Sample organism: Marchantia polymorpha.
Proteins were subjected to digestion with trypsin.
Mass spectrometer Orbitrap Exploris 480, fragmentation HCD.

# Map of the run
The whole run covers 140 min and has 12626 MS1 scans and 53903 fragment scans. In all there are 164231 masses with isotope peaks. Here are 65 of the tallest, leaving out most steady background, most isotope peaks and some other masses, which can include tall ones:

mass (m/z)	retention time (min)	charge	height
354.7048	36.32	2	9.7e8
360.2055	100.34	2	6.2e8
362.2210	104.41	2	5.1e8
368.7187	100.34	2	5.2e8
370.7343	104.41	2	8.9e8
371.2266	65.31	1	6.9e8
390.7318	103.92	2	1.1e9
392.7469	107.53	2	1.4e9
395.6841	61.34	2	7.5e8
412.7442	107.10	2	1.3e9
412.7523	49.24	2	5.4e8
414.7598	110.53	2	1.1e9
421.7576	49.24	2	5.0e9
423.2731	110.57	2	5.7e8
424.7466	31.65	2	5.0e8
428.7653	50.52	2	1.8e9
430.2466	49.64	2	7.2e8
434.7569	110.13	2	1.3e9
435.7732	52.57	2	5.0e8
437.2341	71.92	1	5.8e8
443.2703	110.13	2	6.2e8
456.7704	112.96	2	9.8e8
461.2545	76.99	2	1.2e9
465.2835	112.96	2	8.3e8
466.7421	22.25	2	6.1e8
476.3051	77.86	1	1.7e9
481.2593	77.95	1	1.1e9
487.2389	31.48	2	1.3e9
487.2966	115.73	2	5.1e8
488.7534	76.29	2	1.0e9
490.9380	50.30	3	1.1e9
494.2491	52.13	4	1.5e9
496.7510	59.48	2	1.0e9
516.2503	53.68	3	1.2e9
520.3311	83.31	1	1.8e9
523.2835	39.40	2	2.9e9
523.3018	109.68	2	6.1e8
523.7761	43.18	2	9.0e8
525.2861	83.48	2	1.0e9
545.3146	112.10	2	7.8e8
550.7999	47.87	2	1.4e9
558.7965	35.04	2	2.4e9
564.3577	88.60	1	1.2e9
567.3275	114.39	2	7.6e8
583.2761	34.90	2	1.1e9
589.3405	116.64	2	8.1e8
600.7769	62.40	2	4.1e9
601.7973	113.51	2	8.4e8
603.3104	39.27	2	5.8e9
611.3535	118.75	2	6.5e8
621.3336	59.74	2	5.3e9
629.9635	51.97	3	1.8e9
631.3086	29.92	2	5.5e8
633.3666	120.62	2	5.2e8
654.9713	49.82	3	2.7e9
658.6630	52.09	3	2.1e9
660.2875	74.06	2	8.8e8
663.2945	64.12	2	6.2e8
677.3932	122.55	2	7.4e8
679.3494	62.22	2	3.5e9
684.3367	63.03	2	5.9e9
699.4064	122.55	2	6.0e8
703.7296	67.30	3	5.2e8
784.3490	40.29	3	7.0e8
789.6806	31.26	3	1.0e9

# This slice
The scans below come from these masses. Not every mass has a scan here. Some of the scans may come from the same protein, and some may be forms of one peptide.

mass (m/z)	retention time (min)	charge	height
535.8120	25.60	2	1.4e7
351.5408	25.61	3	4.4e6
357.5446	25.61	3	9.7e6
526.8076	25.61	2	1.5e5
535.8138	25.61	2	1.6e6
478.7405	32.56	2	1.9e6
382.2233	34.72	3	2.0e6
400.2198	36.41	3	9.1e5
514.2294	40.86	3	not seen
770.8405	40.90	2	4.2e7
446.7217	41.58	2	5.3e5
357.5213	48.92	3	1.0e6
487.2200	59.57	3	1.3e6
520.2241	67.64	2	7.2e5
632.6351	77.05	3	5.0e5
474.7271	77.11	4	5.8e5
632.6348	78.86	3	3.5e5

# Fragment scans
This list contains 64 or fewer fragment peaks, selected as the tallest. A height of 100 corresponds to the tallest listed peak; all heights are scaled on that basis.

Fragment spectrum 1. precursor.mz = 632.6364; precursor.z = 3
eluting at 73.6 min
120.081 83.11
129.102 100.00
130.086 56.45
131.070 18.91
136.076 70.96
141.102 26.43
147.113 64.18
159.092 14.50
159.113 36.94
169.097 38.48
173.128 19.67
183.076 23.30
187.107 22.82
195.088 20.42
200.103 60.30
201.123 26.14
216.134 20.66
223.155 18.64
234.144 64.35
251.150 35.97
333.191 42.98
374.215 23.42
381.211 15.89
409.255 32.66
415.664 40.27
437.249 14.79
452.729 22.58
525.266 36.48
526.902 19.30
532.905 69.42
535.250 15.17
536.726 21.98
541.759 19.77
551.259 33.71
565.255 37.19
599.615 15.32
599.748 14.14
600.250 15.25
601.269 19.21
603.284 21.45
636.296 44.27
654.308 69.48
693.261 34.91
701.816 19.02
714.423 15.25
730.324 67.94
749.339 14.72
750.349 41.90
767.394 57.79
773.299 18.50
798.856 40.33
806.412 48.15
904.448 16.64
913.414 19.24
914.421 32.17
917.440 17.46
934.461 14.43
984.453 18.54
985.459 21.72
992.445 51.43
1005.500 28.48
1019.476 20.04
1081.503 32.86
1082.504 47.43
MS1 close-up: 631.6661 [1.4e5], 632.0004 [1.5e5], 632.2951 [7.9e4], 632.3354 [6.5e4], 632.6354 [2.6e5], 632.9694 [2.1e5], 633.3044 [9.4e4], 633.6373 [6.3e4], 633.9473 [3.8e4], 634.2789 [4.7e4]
Annotation: immonium F at 120.081; y1-H2O at 129.102; y1-NH3 at 130.086; immonium Y at 136.076; y1 at 147.113; a2 at 159.113; b2-H2O at 169.097; SL-CO internal at 173.128; b2 at 187.107; HG internal at 195.088; SL internal at 201.123; y2-H2O at 216.134; LH-CO internal at 223.155; y2 at 234.144; LH internal at 251.150; y3 at 381.211; a4 at 409.255; b4 at 437.249; y8(2+) at 452.729; y5 at 525.266; y14(3+) at 532.905; b10(2+) at 565.255; y16(3+) at 599.615; y6-H2O at 636.296; y6 at 654.308; y12(2+) at 701.816; y13(2+) at 730.324; b14-H2O(2+) at 749.339; y7 at 767.394; y14(2+) at 798.856; y8 at 904.448; b9 at 992.445; y9 at 1019.476
Peptide candidates:
#1 VSLHGGYYDHIEGSFSK: high
Probably mixed in: VKDAVVTVPAYFNDAQR, charge 3, m/z 631.67; its peaks: y3 at 374.215; y5 at 603.284; y6 at 750.349; y7 at 913.414; y8 at 984.453; y9 at 1081.503

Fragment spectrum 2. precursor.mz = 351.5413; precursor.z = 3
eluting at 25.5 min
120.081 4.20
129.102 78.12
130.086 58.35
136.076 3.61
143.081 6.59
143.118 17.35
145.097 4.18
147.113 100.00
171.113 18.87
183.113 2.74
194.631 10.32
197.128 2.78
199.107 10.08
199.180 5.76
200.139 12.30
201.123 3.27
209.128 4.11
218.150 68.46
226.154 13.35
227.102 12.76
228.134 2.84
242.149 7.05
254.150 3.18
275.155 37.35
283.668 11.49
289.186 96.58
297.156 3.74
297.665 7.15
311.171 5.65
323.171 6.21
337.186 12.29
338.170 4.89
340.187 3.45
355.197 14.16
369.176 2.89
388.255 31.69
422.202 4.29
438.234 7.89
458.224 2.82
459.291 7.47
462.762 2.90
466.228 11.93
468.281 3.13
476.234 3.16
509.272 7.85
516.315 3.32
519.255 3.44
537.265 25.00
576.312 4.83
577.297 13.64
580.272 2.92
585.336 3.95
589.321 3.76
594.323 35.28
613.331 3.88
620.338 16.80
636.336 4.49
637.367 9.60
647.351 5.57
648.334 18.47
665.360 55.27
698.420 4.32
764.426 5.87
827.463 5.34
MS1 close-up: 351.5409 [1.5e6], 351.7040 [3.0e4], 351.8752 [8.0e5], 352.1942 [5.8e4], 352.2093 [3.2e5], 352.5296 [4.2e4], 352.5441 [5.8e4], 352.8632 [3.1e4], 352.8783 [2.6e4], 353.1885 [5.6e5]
Annotation: y1-H2O at 129.102; y1-NH3 at 130.086; AA internal at 143.081; AV-CO internal at 143.118; y3(2+) at 145.097; y1 at 147.113; AV internal at 171.113; LS(-18.01) internal at 183.113; y4(2+) at 194.631; PE-CO internal at 199.107; y2-H2O at 200.139; y2-NH3 at 201.123; b2-NH3 at 209.128; y2 at 218.150; b2 at 226.154; PE internal at 227.102; GAV internal at 228.134; AVA internal at 242.149; y3 at 289.186; S(-18.01)GAV internal at 297.156; b6(2+) at 297.665; LS(-18.01)GA internal at 311.171; b3-H2O at 337.186; b3-NH3 at 338.170; PEL internal at 340.187; b3 at 355.197; ELS(-18.01)G internal at 369.176; y4 at 388.255; y5 at 459.291; y10(2+) at 462.762; PELS(-18.01)G internal at 466.228; b4 at 468.281; y6 at 516.315; PELS(-18.01)GA internal at 537.265; b6-H2O at 576.312; b6-NH3 at 577.297; y7 at 585.336; b6 at 594.323; a7 at 637.367; b7-H2O at 647.351; b7-NH3 at 648.334; b7 at 665.360; y8 at 698.420; b8 at 764.426; y9 at 827.463
Peptide candidates:
#1 KPELS(-18.01)GAVAAK: fairly high

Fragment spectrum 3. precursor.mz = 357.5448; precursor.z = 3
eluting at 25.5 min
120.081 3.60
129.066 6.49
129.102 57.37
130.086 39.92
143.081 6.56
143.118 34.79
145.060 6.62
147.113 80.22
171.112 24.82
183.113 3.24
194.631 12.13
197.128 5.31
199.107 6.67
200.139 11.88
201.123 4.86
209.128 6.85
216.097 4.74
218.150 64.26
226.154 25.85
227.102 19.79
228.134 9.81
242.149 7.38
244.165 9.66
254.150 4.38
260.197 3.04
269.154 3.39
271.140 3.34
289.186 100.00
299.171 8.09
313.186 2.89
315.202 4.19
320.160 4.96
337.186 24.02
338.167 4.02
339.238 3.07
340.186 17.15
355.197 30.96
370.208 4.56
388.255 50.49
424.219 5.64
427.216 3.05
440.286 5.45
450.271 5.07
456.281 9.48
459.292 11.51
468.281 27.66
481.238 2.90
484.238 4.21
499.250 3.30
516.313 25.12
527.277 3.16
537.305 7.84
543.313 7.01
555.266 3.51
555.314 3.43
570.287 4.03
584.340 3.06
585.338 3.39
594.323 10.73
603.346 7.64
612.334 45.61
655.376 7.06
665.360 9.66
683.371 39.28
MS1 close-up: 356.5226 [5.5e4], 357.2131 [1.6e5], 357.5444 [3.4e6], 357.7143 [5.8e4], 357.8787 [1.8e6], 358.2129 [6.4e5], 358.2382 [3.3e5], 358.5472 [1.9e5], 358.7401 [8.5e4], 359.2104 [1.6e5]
Against scan 2, this peptide measures about 18.01 Da heavier. Recurring here: scan 2's b4, y1, y2, y3, y4, y4(2+), y5 and y6. Shifted by that mass: that scan's b6 to 612.334, b7 to 683.371, y7 to 603.346.
Annotation: GA internal at 129.066; y1-H2O at 129.102; y1-NH3 at 130.086; AA internal at 143.081; AV-CO internal at 143.118; SG internal at 145.060; y1 at 147.113; AV internal at 171.112; y4(2+) at 194.631; PE-CO internal at 199.107; y2-H2O at 200.139; y2-NH3 at 201.123; b2-NH3 at 209.128; SGA internal at 216.097; y2 at 218.150; b2 at 226.154; PE internal at 227.102; GAV internal at 228.134; AVA internal at 242.149; b5-H2O(2+) at 269.154; y3 at 289.186; GAVA internal at 299.171; AVAA internal at 313.186; b3-H2O at 337.186; b3-NH3 at 338.167; PEL internal at 340.186; b3 at 355.197; y4 at 388.255; PELS internal at 427.216; a4 at 440.286; b4-H2O at 450.271; y5 at 459.292; b4 at 468.281; PELSG internal at 484.238; y6 at 516.313; b5-H2O at 537.305; b5 at 555.314; a6 at 584.340; y7-H2O at 585.338; b6-H2O at 594.323; y7 at 603.346; b6 at 612.334; a7 at 655.376; b7-H2O at 665.360; b7 at 683.371
Peptide candidates:
#1 KPELSGAVAAK: high

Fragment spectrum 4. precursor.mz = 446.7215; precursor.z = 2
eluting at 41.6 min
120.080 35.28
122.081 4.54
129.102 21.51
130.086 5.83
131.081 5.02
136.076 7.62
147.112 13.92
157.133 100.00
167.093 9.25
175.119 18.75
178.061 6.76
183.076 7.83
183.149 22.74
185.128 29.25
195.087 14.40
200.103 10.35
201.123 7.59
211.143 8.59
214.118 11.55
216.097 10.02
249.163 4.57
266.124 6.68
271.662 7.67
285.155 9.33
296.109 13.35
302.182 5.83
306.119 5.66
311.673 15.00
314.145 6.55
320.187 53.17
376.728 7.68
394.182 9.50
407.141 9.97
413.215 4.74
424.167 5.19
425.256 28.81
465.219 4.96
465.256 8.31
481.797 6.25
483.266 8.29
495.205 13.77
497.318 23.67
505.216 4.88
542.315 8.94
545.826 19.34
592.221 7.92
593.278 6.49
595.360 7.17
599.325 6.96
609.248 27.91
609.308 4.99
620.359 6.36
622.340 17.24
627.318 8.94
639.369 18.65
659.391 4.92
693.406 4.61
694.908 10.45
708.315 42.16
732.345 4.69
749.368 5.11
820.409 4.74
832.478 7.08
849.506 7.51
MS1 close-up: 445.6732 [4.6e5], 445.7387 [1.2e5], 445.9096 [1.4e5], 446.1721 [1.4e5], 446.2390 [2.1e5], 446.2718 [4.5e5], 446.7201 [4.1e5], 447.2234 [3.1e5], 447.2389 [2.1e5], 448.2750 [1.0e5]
Annotation: y1-H2O at 129.102; y1-NH3 at 130.086; y1 at 147.112; a2 at 157.133; b2 at 185.128; VNA internal at 285.155; y2 at 296.109; NAQ internal at 314.145; y3-NH3 at 407.141; VNAQ internal at 413.215; y3 at 424.167; y4 at 495.205; y5-NH3 at 592.221; y5 at 609.248; y6 at 708.315
Peptide candidates:
#1 AIVNAQC(+45.99)K: high
Probably mixed in: AQGHAQVGALPLPPNRR, charge 4, m/z 446.25; its peaks: y1 at 175.119; b2 at 200.103; b4 at 394.182; b5 at 465.219; y4 at 542.315; b6 at 593.278; y5 at 639.369; b8 at 749.368; b9 at 820.409; y7 at 849.506

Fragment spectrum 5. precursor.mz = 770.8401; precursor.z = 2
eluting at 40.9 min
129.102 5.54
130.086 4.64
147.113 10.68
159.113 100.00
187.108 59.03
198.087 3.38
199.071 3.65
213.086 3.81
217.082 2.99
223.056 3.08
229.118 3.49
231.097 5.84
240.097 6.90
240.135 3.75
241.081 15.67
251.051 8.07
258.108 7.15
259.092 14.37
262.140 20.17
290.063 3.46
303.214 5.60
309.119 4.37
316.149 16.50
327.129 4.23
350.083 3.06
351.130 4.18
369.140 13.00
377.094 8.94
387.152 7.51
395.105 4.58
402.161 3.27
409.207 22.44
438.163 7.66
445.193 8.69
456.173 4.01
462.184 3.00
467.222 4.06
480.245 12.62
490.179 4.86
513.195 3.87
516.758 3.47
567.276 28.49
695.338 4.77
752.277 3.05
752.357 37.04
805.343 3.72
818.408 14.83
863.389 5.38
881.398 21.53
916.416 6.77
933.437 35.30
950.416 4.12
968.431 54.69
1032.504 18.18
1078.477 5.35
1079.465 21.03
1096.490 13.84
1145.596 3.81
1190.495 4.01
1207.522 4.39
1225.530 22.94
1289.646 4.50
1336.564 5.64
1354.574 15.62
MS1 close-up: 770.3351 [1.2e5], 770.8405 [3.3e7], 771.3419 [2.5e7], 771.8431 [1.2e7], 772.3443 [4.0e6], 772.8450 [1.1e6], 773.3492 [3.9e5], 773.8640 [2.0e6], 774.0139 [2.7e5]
Annotation: y1-H2O at 129.102; y1-NH3 at 130.086; y1 at 147.113; a2 at 159.113; b2 at 187.108; SE-H2O internal at 199.071; SE internal at 217.082; VE internal at 229.118; EE-CO internal at 231.097; EQ-H2O internal at 240.097; EE-H2O internal at 241.081; EQ internal at 258.108; EE internal at 259.092; y2 at 262.140; b3 at 316.149; EEQ-H2O internal at 369.140; EEQ internal at 387.152; QSEG internal at 402.161; y3 at 409.207; b4 at 445.193; y4 at 480.245; y5 at 567.276; y6 at 695.338; y7 at 752.357; y8-H2O at 863.389; y8 at 881.398; y9-H2O at 950.416; y9 at 968.431; y10-H2O at 1078.477; y10-NH3 at 1079.465; y10 at 1096.490; y11-H2O at 1207.522; y11 at 1225.530; y12-H2O at 1336.564; y12 at 1354.574
Peptide candidates:
#1 SVEEQSEGQSAFDK: high

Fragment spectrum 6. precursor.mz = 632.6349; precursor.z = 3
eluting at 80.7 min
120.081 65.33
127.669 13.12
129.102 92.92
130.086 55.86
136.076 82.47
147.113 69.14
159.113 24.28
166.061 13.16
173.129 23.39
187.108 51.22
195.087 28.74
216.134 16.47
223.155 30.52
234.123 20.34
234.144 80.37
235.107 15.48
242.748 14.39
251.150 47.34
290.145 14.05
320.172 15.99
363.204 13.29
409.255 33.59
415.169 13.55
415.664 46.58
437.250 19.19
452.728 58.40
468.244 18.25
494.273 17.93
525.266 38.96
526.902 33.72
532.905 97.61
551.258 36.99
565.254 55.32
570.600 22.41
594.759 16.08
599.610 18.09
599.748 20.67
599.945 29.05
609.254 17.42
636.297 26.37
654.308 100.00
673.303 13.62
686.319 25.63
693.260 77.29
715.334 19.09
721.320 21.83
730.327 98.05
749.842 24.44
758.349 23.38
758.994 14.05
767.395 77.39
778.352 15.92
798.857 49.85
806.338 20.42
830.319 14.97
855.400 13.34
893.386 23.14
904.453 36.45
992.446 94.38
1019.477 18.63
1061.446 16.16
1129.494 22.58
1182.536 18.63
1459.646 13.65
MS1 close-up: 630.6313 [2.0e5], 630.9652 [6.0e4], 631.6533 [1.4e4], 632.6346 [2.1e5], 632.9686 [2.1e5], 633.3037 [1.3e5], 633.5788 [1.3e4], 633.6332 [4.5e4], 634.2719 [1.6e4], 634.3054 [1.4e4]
Same precursor as scan 1, but 7 min later. Shared peaks include that scan's y7, y8, y8(2+), y9, y13(2+), y14(2+), y14(3+) and y16(3+).
Annotation: immonium F at 120.081; y1-H2O at 129.102; y1-NH3 at 130.086; immonium Y at 136.076; y1 at 147.113; a2 at 159.113; b2 at 187.108; HG internal at 195.087; y2-H2O at 216.134; LH-CO internal at 223.155; y2 at 234.144; SF internal at 235.107; LH internal at 251.150; y3-H2O at 363.204; a4 at 409.255; HGGY internal at 415.169; b4 at 437.250; y8(2+) at 452.728; y4 at 468.244; b5 at 494.273; y5 at 525.266; y14(3+) at 532.905; b10(2+) at 565.254; y15(3+) at 570.600; y16(3+) at 599.610; y16(3+) iso1 at 599.945; y6-H2O at 636.297; y6 at 654.308; y11(2+) at 673.303; b12(2+) at 686.319; y13-H2O(2+) at 721.320; y13(2+) at 730.327; b14(2+) at 758.349; y7 at 767.395; y14(2+) at 798.857; y15(2+) at 855.400; y8 at 904.453; b9 at 992.446; y9 at 1019.477; y10 at 1182.536; y13 at 1459.646
Peptide candidates:
#1 VSLHGGYYDHIEGSFSK: high

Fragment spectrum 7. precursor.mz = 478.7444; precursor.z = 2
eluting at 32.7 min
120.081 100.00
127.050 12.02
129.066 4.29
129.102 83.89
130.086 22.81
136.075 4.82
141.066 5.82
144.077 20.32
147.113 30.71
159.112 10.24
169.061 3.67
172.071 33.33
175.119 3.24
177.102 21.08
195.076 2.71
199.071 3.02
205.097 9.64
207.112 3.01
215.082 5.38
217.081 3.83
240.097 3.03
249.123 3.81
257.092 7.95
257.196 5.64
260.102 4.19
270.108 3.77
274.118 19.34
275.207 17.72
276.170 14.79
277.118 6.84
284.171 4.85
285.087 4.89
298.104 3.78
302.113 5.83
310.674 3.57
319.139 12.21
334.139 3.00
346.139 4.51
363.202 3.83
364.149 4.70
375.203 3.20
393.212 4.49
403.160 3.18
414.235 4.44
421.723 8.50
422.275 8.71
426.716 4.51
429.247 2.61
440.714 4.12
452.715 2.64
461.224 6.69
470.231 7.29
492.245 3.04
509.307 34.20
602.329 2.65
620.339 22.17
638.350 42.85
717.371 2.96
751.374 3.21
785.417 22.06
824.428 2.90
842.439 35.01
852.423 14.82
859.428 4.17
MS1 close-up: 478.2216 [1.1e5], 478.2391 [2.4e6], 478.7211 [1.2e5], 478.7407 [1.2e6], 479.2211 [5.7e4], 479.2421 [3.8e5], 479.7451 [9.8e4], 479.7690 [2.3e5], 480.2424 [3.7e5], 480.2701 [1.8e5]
Annotation: immonium F at 120.081; y1-H2O at 129.102; y1-NH3 at 130.086; a2 at 144.077; y1 at 147.113; b2 at 172.071; GF-CO internal at 177.102; ES-H2O internal at 199.071; GF internal at 205.097; ES internal at 217.081; FE-CO internal at 249.123; y2-H2O at 257.196; y2 at 275.207; FK internal at 276.170; FE internal at 277.118; b3-NH3 at 302.113; y5-H2O(2+) at 310.674; b3 at 319.139; GFE internal at 334.139; FES-H2O internal at 346.139; SFK internal at 363.202; FES internal at 364.149; y6(2+) at 393.212; y7(2+) at 421.723; y3 at 422.275; p-NH3(2+) at 470.231; ESFK internal at 492.245; y4 at 509.307; y5-H2O at 620.339; y5 at 638.350; y6 at 785.417; y7-H2O at 824.428; y7 at 842.439
Peptide candidates:
#1 NGFESFKK: high

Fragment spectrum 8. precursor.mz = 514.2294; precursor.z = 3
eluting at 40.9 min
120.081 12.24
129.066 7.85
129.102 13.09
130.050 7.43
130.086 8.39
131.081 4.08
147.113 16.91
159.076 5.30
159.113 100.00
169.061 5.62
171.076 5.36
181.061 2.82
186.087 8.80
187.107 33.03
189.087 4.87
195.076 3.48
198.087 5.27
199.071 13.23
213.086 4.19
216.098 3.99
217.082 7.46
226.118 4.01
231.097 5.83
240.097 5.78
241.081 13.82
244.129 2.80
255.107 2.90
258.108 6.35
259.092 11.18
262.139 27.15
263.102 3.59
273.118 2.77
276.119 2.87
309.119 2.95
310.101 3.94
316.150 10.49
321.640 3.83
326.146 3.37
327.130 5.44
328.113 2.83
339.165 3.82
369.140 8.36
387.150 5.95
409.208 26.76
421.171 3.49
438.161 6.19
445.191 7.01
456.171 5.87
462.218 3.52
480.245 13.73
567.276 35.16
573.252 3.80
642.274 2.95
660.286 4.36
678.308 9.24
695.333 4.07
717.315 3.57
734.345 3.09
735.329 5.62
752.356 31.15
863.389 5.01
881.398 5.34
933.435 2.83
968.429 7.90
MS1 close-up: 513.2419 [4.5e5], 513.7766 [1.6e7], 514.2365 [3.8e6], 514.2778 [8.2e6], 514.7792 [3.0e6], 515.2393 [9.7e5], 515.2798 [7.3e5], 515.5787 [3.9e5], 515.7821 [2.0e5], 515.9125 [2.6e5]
The same neutral mass as scan 5, in a different charge state and at about the same time. Shared peaks include scan 5's y2, y3, y4, y5, y6, y7, y8 and y9.
Annotation: immonium F at 120.081; y1-H2O at 129.102; y1-NH3 at 130.086; SA-CO internal at 131.081; y1 at 147.113; SA internal at 159.076; a2 at 159.113; GQ internal at 186.087; b2 at 187.107; SE-CO internal at 189.087; QS-H2O internal at 198.087; SE-H2O internal at 199.071; QS internal at 216.098; SE internal at 217.082; EE-CO internal at 231.097; EQ-H2O internal at 240.097; EE-H2O internal at 241.081; y2-H2O at 244.129; GQS-H2O internal at 255.107; EQ internal at 258.108; EE internal at 259.092; y2 at 262.139; FD internal at 263.102; GQS internal at 273.118; b3 at 316.150; y6-H2O(2+) at 339.165; EEQ-H2O internal at 369.140; EEQ internal at 387.150; y3 at 409.208; SAFD internal at 421.171; b4 at 445.191; y4 at 480.245; y5 at 567.276; b5 at 573.252; b6-H2O at 642.274; b6 at 660.286; y6-NH3 at 678.308; y6 at 695.333; y7-H2O at 734.345; y7-NH3 at 735.329; y7 at 752.356; y8-H2O at 863.389; y8 at 881.398; y9 at 968.429
Peptide candidates:
#1 SVEEQSEGQSAFDK: high

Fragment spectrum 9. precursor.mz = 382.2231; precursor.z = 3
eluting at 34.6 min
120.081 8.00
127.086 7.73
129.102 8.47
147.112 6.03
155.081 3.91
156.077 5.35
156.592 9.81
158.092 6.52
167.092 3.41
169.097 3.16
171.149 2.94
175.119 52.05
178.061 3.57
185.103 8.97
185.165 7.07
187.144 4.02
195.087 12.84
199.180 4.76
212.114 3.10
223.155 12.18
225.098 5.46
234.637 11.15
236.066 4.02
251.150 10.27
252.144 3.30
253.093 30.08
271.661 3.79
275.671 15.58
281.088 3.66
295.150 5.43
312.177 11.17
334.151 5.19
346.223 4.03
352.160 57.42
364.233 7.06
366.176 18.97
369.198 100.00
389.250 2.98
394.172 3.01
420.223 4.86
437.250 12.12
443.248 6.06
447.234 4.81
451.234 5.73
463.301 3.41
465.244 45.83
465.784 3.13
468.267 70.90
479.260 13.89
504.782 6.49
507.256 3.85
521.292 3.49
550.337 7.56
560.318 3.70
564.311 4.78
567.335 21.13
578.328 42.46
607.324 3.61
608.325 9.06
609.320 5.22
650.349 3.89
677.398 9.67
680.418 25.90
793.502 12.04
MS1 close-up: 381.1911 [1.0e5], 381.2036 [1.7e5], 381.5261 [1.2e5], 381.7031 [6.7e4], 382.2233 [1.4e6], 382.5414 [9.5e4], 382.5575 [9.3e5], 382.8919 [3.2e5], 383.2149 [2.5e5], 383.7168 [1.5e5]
Annotation: y2(2+) at 156.592; y1-NH3 at 158.092; GH-CO internal at 167.092; y1 at 175.119; y3(2+) at 185.103; GH internal at 195.087; HI-CO internal at 223.155; DH-CO internal at 225.098; y4(2+) at 234.637; HI internal at 251.150; DH internal at 253.093; y2-NH3 at 295.150; y2 at 312.177; b3-H2O at 334.151; b3 at 352.160; HIL internal at 364.233; DHI internal at 366.176; y3 at 369.198; a4 at 437.250; b4-H2O at 447.234; HILV internal at 463.301; b4 at 465.244; y8(2+) at 465.784; y4 at 468.267; DHIL internal at 479.260; a5 at 550.337; b5-H2O at 560.318; y5 at 567.335; b5 at 578.328; b6 at 677.398; y6 at 680.418; y7 at 793.502
Peptide candidates:
#1 VDHILVVGHR: high

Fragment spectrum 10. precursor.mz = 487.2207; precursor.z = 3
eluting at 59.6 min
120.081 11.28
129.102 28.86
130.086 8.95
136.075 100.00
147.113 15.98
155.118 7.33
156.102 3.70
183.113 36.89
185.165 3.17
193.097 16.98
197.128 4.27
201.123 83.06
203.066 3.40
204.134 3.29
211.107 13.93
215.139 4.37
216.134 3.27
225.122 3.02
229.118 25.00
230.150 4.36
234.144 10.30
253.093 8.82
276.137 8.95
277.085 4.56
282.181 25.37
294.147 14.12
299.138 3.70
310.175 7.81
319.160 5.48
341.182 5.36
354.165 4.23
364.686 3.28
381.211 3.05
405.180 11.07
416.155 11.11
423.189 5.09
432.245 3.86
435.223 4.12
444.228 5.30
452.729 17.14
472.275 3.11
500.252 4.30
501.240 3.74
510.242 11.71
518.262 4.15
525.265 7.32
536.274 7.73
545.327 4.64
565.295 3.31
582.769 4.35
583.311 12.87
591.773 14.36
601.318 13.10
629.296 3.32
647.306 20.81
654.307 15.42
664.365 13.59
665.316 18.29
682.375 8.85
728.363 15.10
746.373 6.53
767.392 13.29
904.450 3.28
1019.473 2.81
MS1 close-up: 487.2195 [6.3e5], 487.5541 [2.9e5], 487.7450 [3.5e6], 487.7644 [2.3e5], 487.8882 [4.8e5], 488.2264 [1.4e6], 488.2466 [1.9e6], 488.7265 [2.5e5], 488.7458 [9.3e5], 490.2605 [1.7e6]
Relative to scan 6, the neutral mass is about 436.24 Da lighter. Recurring here: that scan's y1, y2, y5, y6, y7, y8, y8(2+) and y9.
Annotation: immonium F at 120.081; y1-H2O at 129.102; y1-NH3 at 130.086; immonium Y at 136.075; y1 at 147.113; y2-H2O at 216.134; y2 at 234.144; y3 at 381.211; YDH internal at 416.155; y8(2+) at 452.729; y9-H2O(2+) at 501.240; y9(2+) at 510.242; y5 at 525.265; y10-H2O(2+) at 582.769; y10(2+) at 591.773; y6 at 654.307; y7 at 767.392; y8 at 904.450; y9 at 1019.473
Peptide candidates:
#1 GGYYDHIEGSFSK: high

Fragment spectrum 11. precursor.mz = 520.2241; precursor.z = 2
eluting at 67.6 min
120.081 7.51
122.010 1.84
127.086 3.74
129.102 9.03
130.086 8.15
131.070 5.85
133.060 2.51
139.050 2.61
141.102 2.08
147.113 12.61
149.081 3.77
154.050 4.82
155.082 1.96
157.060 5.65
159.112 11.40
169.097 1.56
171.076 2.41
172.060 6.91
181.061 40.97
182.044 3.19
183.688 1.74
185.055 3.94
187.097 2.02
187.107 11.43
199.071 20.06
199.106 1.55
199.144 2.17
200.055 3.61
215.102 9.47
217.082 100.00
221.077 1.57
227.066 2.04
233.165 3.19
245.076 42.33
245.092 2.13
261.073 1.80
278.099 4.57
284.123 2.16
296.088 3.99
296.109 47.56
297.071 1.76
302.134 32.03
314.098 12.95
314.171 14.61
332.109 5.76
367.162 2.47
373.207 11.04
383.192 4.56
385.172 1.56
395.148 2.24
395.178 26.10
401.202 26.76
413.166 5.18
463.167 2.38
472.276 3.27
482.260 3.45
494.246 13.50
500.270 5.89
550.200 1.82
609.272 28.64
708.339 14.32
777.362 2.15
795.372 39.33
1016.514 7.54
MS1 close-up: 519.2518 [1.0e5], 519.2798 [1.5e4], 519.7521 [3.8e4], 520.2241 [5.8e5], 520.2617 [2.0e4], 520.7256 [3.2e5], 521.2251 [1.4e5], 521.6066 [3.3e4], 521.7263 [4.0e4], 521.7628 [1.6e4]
Annotation: y1-H2O at 129.102; y1-NH3 at 130.086; y1 at 147.113; SV-CO internal at 159.112; SV-H2O internal at 169.097; SV internal at 187.107; VV internal at 199.144; VD internal at 215.102; a2 at 217.082; b2-H2O at 227.066; b2 at 245.076; y2-H2O at 278.099; SVD-H2O internal at 284.123; y2 at 296.109; SVD internal at 302.134; b3-H2O at 314.098; VDV internal at 314.171; b3 at 332.109; y3 at 395.178; SVDV internal at 401.202; b4-H2O at 413.166; DVVC(+45.99) internal at 463.167; y4 at 494.246; y5 at 609.272; y6 at 708.339; y7-H2O at 777.362; y7 at 795.372
Peptide candidates:
#1 DESVDVVC(+45.99)K: high

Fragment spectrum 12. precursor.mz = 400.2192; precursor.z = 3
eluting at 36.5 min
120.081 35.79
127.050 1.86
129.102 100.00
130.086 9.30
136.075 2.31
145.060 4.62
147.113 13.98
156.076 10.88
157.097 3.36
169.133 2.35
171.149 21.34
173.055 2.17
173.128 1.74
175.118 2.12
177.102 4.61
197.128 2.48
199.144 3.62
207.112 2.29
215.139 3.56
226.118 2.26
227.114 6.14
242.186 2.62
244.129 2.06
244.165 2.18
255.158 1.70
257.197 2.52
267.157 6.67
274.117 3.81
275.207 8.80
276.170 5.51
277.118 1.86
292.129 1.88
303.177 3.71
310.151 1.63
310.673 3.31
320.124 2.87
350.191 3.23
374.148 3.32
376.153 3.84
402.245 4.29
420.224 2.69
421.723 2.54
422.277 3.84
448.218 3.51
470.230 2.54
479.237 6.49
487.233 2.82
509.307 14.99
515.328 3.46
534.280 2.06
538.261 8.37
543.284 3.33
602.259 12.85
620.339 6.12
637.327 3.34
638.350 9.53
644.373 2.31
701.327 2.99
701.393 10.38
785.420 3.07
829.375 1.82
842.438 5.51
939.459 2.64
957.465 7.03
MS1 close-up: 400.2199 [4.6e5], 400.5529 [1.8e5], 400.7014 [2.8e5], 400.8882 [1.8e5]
Relative to scan 7, the neutral mass is about 242.16 Da heavier. Shared peaks include that scan's y1, y2, y3, y4, y5, y6, y7 and y7(2+).
Annotation: immonium F at 120.081; y1-H2O at 129.102; y1-NH3 at 130.086; y1 at 147.113; b2 at 242.186; y4(2+) at 255.158; y2-H2O at 257.197; y2 at 275.207; y5-H2O(2+) at 310.673; N(+0.98)GF internal at 320.124; y7(2+) at 421.723; y3 at 422.277; KN(+0.98)GF internal at 448.218; y8-H2O(2+) at 470.230; y8(2+) at 479.237; y4 at 509.307; y9-H2O(2+) at 534.280; y9(2+) at 543.284; y5-H2O at 620.339; y5 at 638.350; y6 at 785.420; y7 at 842.438; y8-H2O at 939.459; y8 at 957.465
Peptide candidates:
#1 LKN(+0.98)GFESFKK: high

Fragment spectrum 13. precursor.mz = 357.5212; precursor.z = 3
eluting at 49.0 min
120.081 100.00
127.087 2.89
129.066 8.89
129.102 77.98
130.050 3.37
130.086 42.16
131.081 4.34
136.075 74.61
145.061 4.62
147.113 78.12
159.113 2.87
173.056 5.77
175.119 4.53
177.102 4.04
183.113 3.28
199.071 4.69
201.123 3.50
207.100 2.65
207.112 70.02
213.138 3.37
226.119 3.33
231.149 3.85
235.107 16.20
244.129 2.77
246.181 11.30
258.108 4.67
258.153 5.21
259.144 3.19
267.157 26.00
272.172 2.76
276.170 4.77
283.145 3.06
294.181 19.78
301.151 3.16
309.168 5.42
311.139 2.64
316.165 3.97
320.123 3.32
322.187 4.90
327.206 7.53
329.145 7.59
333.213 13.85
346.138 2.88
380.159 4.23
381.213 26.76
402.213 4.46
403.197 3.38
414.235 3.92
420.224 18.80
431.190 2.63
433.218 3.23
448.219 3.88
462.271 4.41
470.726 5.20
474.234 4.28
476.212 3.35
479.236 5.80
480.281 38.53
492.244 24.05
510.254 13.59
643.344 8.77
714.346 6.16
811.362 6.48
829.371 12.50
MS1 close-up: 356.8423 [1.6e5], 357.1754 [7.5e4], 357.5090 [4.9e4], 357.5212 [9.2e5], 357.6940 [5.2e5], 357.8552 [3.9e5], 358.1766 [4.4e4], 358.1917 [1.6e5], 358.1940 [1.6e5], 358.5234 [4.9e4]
Against scan 12, the neutral mass is about 128.09 Da lighter. Recurring here: that scan's y1. Shifted by that mass: scan 12's y3 to 294.181 (y2 here), y4 to 381.213 (y3 here), y5 to 510.254 (y4 here), y7 to 714.346 (y6 here), y8 to 829.371 (y7 here).
Annotation: immonium F at 120.081; y1-H2O at 129.102; y1-NH3 at 130.086; y1 at 147.113; y2-H2O at 276.170; y2 at 294.181; KN(+0.98)G internal at 301.151; N(+0.98)GF internal at 320.123; y3 at 381.213; b4 at 414.235; KN(+0.98)GF internal at 448.219; y8-NH3(2+) at 470.726; y8(2+) at 479.236; y4-H2O at 492.244; y4 at 510.254; y6 at 714.346; y7-H2O at 811.362; y7 at 829.371
Peptide candidates:
#1 LKN(+0.98)GFESFK: high

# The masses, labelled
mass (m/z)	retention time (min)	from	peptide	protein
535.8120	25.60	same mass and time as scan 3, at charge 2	KPELSGAVAAK	Carbonic anhydrase (A0AAF6BPH0)
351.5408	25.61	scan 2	KPELS(-18.01)GAVAAK	Carbonic anhydrase (A0AAF6BPH0)
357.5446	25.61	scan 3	KPELSGAVAAK	Carbonic anhydrase (A0AAF6BPH0)
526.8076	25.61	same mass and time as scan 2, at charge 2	KPELS(-18.01)GAVAAK	Carbonic anhydrase (A0AAF6BPH0)
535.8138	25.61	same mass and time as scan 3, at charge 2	KPELSGAVAAK	Carbonic anhydrase (A0AAF6BPH0)
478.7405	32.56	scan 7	NGFESFKK	Carbonic anhydrase (A0AAF6BPH0)
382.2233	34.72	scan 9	VDHILVVGHR	Carbonic anhydrase (A0AAF6BPH0)
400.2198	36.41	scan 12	LKN(+0.98)GFESFKK	Carbonic anhydrase (A0AAF6BPH0)
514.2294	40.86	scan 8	SVEEQSEGQSAFDK	Carbonic anhydrase (A0AAF6BPH0)
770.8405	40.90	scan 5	SVEEQSEGQSAFDK	Carbonic anhydrase (A0AAF6BPH0)
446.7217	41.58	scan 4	AIVNAQC(+45.99)K	Carbonic anhydrase (A0AAF6BPH0)
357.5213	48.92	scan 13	LKN(+0.98)GFESFK	Carbonic anhydrase (A0AAF6BPH0)
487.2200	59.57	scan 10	GGYYDHIEGSFSK	Carbonic anhydrase (A0AAF6BPH0)
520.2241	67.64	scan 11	DESVDVVC(+45.99)K	Carbonic anhydrase (A0AAF6BPH0)
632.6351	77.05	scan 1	VSLHGGYYDHIEGSFSK	Carbonic anhydrase (A0AAF6BPH0)
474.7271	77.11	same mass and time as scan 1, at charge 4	VSLHGGYYDHIEGSFSK	Carbonic anhydrase (A0AAF6BPH0)
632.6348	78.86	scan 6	VSLHGGYYDHIEGSFSK	Carbonic anhydrase (A0AAF6BPH0)

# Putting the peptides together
- Scans 1, 2, 3, 4, 5, 6, 7, 8, 9, 10, 11, 12 and 13: 10 peptides of Carbonic anhydrase (Mp_6g07320, A0AAF6BPH0). These scans cover residues 19-29, 41-64, 142-151, 186-202 and 231-247 of its 254 residues.